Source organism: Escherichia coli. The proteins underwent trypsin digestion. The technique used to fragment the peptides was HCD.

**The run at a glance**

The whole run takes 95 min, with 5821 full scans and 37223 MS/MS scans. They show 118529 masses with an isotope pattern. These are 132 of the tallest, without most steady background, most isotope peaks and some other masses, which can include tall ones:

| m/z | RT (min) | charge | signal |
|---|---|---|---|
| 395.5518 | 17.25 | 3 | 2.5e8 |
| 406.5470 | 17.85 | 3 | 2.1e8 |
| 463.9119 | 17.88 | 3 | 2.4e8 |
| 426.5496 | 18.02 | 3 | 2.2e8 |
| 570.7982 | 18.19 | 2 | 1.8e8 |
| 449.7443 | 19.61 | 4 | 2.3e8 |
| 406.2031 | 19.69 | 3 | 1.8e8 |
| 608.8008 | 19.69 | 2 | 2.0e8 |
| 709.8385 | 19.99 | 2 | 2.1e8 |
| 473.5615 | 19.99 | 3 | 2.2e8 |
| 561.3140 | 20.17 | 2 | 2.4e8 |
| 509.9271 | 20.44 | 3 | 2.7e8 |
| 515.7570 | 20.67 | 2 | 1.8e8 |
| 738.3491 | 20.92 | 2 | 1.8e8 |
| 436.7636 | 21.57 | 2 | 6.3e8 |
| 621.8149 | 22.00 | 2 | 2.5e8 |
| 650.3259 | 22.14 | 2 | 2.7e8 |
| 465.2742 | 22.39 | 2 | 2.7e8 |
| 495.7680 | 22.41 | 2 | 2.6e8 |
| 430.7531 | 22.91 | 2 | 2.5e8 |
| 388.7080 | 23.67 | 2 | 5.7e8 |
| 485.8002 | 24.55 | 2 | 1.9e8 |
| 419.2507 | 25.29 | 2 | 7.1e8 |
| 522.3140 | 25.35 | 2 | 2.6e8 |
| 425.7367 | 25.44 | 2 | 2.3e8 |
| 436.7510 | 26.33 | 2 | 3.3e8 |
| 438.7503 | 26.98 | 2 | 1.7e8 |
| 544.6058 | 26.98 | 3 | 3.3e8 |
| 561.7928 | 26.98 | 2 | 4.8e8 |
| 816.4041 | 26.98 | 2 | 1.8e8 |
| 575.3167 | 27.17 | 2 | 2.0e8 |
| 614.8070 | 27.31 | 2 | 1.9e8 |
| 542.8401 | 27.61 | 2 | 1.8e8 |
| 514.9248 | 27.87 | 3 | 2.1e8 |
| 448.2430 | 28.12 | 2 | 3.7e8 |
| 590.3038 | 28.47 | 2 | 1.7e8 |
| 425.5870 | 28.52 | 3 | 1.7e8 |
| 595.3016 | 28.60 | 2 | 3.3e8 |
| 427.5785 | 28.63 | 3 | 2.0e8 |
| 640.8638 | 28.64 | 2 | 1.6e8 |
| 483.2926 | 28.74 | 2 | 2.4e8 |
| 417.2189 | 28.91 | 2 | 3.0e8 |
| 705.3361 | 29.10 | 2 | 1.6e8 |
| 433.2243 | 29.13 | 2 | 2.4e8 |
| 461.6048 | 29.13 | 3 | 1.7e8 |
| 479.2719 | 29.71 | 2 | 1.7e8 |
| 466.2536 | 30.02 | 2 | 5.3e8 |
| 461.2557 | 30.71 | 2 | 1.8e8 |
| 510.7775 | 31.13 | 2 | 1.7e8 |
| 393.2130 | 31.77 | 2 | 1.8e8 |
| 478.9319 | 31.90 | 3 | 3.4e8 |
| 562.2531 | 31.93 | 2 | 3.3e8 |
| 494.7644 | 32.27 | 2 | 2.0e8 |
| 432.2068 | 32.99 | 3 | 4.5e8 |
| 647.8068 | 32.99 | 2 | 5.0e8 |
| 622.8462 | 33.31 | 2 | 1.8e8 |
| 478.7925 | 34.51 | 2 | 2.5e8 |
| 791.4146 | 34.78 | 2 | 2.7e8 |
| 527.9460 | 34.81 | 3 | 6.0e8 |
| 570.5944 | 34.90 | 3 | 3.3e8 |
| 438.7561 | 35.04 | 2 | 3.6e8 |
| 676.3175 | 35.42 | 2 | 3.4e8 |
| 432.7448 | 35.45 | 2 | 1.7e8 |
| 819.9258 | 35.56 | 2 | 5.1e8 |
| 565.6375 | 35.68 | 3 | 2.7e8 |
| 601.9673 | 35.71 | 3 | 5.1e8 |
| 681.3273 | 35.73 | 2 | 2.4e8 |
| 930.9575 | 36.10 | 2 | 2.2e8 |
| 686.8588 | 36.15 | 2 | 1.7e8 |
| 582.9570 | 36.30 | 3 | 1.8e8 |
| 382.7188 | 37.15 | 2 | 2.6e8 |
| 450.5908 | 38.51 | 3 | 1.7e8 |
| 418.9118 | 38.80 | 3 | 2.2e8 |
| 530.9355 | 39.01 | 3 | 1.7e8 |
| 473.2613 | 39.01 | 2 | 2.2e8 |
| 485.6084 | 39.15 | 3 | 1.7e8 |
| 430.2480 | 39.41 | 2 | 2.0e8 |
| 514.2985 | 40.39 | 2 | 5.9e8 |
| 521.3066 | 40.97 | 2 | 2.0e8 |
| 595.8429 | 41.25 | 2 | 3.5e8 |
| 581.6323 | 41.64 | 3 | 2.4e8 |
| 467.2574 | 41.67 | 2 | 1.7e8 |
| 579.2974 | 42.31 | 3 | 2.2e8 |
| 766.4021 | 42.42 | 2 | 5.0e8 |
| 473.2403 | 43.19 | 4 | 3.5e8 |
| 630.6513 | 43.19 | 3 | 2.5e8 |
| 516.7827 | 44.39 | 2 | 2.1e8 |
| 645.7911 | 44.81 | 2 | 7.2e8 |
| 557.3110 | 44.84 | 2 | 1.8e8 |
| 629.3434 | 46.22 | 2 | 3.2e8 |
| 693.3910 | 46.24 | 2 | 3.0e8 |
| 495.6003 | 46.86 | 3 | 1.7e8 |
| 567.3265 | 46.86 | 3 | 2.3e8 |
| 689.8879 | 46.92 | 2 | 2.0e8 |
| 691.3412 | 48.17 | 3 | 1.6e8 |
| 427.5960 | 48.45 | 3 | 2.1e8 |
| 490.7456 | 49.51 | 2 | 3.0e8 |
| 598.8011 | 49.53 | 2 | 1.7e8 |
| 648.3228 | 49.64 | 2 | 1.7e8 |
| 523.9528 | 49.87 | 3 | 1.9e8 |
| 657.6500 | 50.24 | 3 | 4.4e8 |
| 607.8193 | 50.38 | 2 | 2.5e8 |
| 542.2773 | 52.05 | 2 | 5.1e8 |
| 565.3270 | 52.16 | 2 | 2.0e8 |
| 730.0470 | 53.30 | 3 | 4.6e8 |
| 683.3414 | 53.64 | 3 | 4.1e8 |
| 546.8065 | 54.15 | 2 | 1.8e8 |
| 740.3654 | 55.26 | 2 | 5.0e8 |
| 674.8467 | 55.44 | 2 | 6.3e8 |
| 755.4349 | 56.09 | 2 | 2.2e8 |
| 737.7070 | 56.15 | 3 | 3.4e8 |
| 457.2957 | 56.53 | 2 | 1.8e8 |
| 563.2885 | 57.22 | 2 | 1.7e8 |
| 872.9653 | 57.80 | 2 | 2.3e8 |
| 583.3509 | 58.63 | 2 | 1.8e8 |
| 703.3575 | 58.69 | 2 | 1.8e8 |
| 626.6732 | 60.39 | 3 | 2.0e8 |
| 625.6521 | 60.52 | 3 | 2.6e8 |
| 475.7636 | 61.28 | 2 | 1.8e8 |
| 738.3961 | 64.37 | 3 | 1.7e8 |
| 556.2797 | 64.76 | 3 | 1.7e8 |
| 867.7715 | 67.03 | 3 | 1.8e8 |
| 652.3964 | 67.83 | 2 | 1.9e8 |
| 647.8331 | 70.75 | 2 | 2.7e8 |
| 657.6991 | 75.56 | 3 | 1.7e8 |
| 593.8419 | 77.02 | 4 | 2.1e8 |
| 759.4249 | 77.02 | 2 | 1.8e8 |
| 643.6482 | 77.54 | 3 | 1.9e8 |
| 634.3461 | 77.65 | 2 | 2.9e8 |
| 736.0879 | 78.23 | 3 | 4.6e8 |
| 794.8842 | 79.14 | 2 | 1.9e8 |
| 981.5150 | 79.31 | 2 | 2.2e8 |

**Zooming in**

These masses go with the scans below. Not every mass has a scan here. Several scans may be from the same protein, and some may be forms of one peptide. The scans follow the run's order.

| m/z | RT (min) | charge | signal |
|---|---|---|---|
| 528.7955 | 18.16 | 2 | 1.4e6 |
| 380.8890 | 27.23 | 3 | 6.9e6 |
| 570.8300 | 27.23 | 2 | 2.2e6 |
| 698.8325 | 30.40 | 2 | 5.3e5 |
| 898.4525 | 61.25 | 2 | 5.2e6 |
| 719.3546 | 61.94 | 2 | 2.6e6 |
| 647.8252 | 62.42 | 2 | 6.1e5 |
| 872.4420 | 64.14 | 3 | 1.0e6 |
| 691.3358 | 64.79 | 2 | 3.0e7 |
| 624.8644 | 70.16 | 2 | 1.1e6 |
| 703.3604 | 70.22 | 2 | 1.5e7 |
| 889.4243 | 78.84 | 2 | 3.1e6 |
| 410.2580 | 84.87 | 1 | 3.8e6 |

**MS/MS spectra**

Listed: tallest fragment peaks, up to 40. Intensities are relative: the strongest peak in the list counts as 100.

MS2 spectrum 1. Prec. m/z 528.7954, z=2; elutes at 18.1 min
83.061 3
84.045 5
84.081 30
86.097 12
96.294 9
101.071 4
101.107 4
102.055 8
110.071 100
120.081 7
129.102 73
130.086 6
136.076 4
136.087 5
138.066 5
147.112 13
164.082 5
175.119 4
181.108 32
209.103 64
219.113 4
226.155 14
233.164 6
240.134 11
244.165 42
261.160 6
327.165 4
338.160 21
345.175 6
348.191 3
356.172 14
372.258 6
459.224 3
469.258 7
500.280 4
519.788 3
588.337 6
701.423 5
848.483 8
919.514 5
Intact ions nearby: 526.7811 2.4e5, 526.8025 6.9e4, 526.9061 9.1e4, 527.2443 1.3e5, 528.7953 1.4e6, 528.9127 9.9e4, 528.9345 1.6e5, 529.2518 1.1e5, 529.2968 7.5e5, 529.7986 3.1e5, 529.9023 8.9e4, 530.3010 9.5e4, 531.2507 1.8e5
Candidates, best first:
1. HAFISEKPK (prob. 99%)
Peak assignments:
110.07: imm H
129.10: y1-H2O
209.10: b2
244.17: y2
181.11: a2
84.08: imm K-NH3
338.16: b3-H2O
356.17: b3
226.16: y2-H2O
147.11: y1
86.10: imm L/I
848.48: y7
102.06: imm E
469.26: b4
120.08: imm F
345.18: internal-SEK
261.16: internal-FI
233.16: internal-FI-CO
130.09: y1-NH3
372.26: y3
588.34: y5
84.05: imm E-H2O
701.42: y6
919.51: y8
327.17: internal-SEK-H2O
101.11: imm K
219.11: internal-AF
519.79: precursor-H2O²⁺
348.19: internal-FIS

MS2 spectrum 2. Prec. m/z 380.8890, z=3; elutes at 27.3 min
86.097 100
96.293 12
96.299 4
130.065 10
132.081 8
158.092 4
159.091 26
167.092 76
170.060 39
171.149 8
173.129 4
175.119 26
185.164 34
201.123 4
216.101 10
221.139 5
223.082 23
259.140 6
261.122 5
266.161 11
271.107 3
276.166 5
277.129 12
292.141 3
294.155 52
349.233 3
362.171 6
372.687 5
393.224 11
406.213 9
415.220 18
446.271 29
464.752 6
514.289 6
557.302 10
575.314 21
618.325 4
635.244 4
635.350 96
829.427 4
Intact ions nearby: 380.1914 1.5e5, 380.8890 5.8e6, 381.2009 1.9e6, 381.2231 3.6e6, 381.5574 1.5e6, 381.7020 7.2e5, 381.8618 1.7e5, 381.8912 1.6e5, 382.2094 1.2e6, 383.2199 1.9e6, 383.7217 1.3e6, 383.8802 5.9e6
Candidates, best first:
1. LVVH[Carbamidomethyl]PYTVR (prob. 85%)
Peak assignments:
86.10: imm L/I
635.35: y5
294.16: internal-VH[Carbamidomethyl]
185.16: a2
175.12: y1
415.22: y6²⁺
393.22: internal-VVH[Carbamidomethyl]
266.16: internal-VH[Carbamidomethyl]-CO
406.21: y6-H2O²⁺
514.29: y8²⁺
464.75: y7²⁺
362.17: internal-PYT
261.12: internal-PY
158.09: y1-NH3
173.13: internal-TV-CO
618.33: y5-NH3
201.12: internal-TV
829.43: y6
292.14: internal-H[Carbamidomethyl]P

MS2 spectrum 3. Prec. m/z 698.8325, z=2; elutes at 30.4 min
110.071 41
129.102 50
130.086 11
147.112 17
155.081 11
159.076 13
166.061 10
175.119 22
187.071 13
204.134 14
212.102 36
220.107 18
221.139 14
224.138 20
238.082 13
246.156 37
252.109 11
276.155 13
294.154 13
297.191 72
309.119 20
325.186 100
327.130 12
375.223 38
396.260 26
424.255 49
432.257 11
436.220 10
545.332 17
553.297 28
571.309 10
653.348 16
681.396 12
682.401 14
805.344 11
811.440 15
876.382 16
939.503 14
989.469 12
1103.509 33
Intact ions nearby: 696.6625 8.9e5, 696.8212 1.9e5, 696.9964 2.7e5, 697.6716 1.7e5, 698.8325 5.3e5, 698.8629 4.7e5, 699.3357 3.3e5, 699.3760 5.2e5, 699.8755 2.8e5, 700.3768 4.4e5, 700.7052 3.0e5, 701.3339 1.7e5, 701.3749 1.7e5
Candidates, best first:
1. VH[Carbamidomethyl]NLAWEEDAR (prob. 45%)
2. [Carbamidomethyl]-VHNLAWEEDAR (prob. 25%)
Peak assignments for the leading candidate:
110.07: imm H
246.16: y2
1103.51: y9
175.12: y1
876.38: y7
294.15: b2
989.47: y8
805.34: y6

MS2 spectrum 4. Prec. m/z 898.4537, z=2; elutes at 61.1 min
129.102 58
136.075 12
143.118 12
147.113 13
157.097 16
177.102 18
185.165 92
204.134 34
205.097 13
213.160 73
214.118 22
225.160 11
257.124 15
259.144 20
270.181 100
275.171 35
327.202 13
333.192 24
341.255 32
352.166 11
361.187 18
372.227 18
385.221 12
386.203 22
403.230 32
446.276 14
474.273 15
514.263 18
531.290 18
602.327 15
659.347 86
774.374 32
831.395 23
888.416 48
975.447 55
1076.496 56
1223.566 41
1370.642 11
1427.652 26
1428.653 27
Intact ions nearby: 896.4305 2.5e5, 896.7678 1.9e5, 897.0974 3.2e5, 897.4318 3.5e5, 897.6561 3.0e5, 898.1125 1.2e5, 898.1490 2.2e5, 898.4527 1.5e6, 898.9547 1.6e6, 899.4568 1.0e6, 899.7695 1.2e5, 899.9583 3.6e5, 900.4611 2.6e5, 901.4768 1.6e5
Candidates, best first:
1. LVGVGFFTSGGN[Deamidated]GAQQAGK (prob. 99%)
Peak assignments:
270.18: b3
185.17: a2
659.35: y7
213.16: b2
129.10: y1-H2O
1076.50: y12
975.45: y11
888.42: y10
1223.57: y13
275.17: y3
204.13: y2
774.37: y8
403.23: y4
1428.65: y15+i
1427.65: y15
831.40: y9
214.12: internal-GVG
386.20: y4-NH3
531.29: y5
361.19: internal-GVGF
177.10: internal-GF-CO
514.26: y5-NH3
157.10: internal-VG
602.33: y6
257.12: internal-QQ
205.10: internal-GF
147.11: y1
385.22: y4-H2O
352.17: internal-GFF
1370.64: y14

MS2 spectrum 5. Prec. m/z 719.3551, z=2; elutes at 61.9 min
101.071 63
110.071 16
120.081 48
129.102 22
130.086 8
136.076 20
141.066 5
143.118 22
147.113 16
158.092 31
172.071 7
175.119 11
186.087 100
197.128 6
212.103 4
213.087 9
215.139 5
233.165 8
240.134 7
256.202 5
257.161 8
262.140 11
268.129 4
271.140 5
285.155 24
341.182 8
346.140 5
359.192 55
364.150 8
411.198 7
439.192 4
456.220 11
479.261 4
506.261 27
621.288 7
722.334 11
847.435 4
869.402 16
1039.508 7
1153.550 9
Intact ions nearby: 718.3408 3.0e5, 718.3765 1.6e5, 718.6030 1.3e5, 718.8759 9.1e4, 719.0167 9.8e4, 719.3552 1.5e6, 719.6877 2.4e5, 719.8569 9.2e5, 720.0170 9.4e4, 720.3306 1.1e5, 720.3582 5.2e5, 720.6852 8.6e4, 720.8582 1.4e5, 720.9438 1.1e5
Candidates, best first:
1. [Carbamidomethyl]-AGVNGLFTDFPDK (prob. 65%)
Peak assignments:
186.09: b2
101.07: a1
359.19: y3
120.08: imm F
158.09: a2
506.26: y4
285.16: b3
129.10: y1-H2O
147.11: y1
869.40: y7
262.14: y2
456.22: b5
722.33: y6
1153.55: y10
213.09: internal-PD
130.09: y1-NH3
364.15: internal-FTD
257.16: a3
341.18: y3-H2O
1039.51: y9
172.07: internal-NG
621.29: y5
271.14: internal-GVN
346.14: internal-FTD-H2O
439.19: b5-NH3

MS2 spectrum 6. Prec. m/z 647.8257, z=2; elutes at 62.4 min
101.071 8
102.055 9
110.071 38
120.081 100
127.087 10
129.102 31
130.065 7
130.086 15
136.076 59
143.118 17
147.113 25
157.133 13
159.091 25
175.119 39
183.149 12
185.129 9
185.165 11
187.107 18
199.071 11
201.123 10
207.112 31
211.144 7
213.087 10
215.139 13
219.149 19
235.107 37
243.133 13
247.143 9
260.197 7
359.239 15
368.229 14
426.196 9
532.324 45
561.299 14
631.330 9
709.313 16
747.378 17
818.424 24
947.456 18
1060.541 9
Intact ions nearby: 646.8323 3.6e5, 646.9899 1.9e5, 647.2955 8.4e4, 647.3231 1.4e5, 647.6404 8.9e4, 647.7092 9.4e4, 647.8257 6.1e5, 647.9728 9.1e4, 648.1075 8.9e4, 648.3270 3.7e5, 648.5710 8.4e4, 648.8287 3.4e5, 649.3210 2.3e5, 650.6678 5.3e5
Candidates, best first:
1. YALEAWSDALR (prob. 99%)
Peak assignments:
136.08: imm Y
175.12: y1
235.11: b2
207.11: a2
159.09: imm W
947.46: y8
747.38: y6
359.24: y3
561.30: y5
1060.54: y9
102.06: imm E

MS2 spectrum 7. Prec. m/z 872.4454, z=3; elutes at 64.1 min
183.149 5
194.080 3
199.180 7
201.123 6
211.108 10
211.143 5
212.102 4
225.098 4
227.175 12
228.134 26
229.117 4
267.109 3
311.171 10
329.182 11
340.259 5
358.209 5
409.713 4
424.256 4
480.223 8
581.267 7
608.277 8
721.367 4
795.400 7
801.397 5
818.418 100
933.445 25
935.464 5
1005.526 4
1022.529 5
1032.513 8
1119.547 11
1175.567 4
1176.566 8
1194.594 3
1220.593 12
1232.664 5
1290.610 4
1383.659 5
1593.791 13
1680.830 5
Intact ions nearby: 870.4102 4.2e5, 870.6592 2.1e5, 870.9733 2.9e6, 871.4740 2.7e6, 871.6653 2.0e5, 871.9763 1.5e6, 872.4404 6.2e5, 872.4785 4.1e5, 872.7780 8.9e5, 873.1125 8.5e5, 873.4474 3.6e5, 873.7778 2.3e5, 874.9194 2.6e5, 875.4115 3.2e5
Candidates, best first:
1. VQTLGAVEHSPLYTSVDPLQSMSR (prob. 99%)
Peak assignments:
818.42: y7
228.13: b2
933.45: y8
1593.79: y14
1220.59: y11
1119.55: y10
329.18: b3
211.11: b2-NH3
311.17: b3-H2O
1032.51: y9
608.28: y5
480.22: y4
201.12: internal-VE-CO
183.15: internal-PL-CO
1232.66: b12
1680.83: y15
1022.53: b10
211.14: internal-PL
1383.66: y12
801.40: y7-NH3
721.37: y6
424.26: b4-H2O
225.10: internal-HS
229.12: internal-VE
409.71: y7²⁺
267.11: internal-EH
1194.59: y22²⁺

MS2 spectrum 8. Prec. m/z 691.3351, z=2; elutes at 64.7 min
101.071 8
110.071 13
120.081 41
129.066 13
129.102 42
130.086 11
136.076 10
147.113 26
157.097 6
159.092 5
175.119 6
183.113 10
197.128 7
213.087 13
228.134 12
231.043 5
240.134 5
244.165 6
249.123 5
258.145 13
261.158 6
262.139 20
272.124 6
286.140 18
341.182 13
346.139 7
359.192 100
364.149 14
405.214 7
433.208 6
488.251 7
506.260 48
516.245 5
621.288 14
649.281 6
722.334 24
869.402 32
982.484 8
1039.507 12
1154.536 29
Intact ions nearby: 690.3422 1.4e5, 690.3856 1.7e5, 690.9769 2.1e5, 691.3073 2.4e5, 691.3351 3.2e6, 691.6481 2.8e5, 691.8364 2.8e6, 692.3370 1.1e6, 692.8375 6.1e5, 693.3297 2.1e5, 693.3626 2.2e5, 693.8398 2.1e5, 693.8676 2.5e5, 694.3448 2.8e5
Candidates, best first:
1. AGVN[Deamidated]GLFTDFPDK (prob. 99%)
Peak assignments:
359.19: y3
506.26: y4
129.10: y1-H2O
120.08: imm F
869.40: y7
1154.54: y10
147.11: y1
722.33: y6
262.14: y2
286.14: internal-N[Deamidated]GL
364.15: internal-FTD
621.29: y5
213.09: internal-PD
341.18: y3-H2O
129.07: b2
1039.51: y9
228.13: b3
130.09: y1-NH3
101.07: a2
982.48: y8
488.25: y4-H2O
346.14: internal-FTD-H2O
433.21: internal-N[Deamidated]GLF
261.16: internal-LF
157.10: internal-GV
272.12: internal-GVN[Deamidated]
249.12: internal-FT

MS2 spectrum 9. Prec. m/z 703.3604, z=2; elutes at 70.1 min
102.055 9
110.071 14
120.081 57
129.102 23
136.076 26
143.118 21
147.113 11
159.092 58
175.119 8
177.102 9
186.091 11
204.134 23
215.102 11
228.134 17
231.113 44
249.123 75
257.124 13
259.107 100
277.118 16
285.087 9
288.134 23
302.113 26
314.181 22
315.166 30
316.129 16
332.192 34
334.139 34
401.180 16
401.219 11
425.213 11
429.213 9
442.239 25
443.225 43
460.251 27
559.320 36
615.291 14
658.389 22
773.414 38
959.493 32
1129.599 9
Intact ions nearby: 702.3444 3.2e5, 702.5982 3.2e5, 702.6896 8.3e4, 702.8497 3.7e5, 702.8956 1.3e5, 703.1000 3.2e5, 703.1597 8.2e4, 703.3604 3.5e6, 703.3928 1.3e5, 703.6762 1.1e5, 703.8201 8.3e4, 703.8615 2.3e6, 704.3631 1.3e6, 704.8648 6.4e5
Candidates, best first:
1. EFGLWDVVQQGK (prob. 99%)
Peak assignments:
259.11: b2-H2O
249.12: a2
159.09: imm W
120.08: imm F
443.23: y4-NH3
773.41: y7
559.32: y5
334.14: b3
332.19: y3
959.49: y8
315.17: y3-NH3
460.25: y4
302.11: internal-WD
442.24: y4-H2O
204.13: y2
129.10: y1-H2O
314.18: y3-H2O
658.39: y6
228.13: internal-VQ
316.13: b3-H2O
277.12: b2
401.18: internal-WDV
615.29: b5-H2O
257.12: internal-QQ
147.11: y1
215.10: internal-DV
429.21: b4-H2O
1129.60: y10
102.06: a1

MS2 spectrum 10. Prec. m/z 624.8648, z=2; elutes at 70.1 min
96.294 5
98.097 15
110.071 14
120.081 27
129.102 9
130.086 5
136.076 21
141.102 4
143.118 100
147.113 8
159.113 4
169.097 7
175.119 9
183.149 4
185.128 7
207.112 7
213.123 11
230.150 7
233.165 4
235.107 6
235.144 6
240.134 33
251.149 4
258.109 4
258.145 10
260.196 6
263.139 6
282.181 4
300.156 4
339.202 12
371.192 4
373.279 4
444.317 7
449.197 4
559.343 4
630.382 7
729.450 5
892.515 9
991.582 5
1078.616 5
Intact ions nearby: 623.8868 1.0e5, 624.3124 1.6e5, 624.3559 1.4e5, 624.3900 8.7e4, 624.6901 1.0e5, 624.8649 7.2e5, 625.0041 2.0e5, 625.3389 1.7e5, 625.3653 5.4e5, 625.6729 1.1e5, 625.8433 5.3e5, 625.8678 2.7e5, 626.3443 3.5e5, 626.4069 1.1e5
Candidates, best first:
1. [Carbamidomethyl]-ISVYVADALLK (prob. 85%)
Peak assignments:
143.12: a1
240.13: b2-H2O
136.08: imm Y
339.20: b3-H2O
258.15: b2
892.52: y8
129.10: y1-H2O
147.11: y1
230.15: a2
185.13: internal-AL
630.38: y6
444.32: y4
260.20: y2
235.14: internal-VY-CO
263.14: internal-VY
991.58: y9
729.45: y7
130.09: y1-NH3
1078.62: y10
373.28: y3
371.19: internal-ADAL
258.11: internal-ADA
300.16: internal-DAL
559.34: y5

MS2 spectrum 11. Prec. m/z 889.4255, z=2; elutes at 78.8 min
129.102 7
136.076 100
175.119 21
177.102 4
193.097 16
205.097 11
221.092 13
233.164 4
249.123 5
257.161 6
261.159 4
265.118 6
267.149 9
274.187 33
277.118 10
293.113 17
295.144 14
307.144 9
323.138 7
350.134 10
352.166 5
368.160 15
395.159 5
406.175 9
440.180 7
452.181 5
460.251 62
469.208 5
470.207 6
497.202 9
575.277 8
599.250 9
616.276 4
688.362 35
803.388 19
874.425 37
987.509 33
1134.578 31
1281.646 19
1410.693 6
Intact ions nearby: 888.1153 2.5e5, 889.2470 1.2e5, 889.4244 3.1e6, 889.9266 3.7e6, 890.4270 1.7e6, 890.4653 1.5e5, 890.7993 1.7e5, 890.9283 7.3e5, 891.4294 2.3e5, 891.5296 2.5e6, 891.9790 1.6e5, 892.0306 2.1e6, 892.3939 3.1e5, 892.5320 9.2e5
Candidates, best first:
1. FGYEFFLADLDGEVR (prob. 99%)
Peak assignments:
136.08: imm Y
460.25: y4
874.43: y8
688.36: y6
274.19: y2
987.51: y9
1134.58: y10
175.12: y1
803.39: y7
1281.65: y11
293.11: internal-YE
193.10: internal-GY-CO
368.16: b3
295.14: internal-FF
221.09: internal-GY
205.10: b2
350.13: internal-GYE
277.12: internal-EF
267.15: internal-FF-CO
497.20: b4
575.28: y5
440.18: internal-YEF
1410.69: y12
265.12: internal-YE-CO
257.16: y2-NH3
249.12: internal-EF-CO
469.21: a4
177.10: a2
261.16: internal-FL
233.16: internal-FL-CO

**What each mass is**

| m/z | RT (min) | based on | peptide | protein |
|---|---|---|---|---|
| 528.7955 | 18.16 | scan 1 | HAFISEKPK | ybbO |
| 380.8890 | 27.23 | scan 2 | LVVH[Carbamidomethyl]PYTVR | glpQ |
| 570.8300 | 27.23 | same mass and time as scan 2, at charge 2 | LVVH[Carbamidomethyl]PYTVR | glpQ |
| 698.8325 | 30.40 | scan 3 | VH[Carbamidomethyl]NLAWEEDAR (only a guess) | aidB, if the peptide is right |
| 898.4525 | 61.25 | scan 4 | LVGVGFFTSGGN[Deamidated]GAQQAGK | lsrB |
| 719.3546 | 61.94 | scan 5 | [Carbamidomethyl]-AGVNGLFTDFPDK (uncertain) | glpQ, if the peptide is right |
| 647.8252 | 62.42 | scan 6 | YALEAWSDALR | ybbO |
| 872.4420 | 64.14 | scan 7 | VQTLGAVEHSPLYTSVDPLQSMSR | tldD |
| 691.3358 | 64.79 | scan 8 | AGVN[Deamidated]GLFTDFPDK | glpQ |
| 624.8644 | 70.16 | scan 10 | [Carbamidomethyl]-ISVYVADALLK | lsrB |
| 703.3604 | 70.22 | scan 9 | EFGLWDVVQQGK | lsrB |
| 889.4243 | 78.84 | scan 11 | FGYEFFLADLDGEVR | tldD |
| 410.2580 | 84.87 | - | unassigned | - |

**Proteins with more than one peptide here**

- Scans 1 and 6: 2 peptides of Uncharacterized oxidoreductase YbbO (ybbO, P0AFP4). These scans cover residues 164-174 and 231-239 of its 269 residues.
- Scans 2 and 8: 2 peptides of Glycerophosphodiester phosphodiesterase, periplasmic (glpQ, P09394). These scans cover residues 308-316 and 338-350 of its 358 residues. Scan 5 may belong here too.
- Scans 4, 9 and 10: 3 peptides of Autoinducer 2-binding protein LsrB (lsrB, Q8XAY9). These scans cover residues 36-54 and 262-284 of its 340 residues.
- Scans 7 and 11: 2 peptides of Metalloprotease TldD (tldD, P0AGG8). These scans cover residues 108-131 and 208-222 of its 481 residues.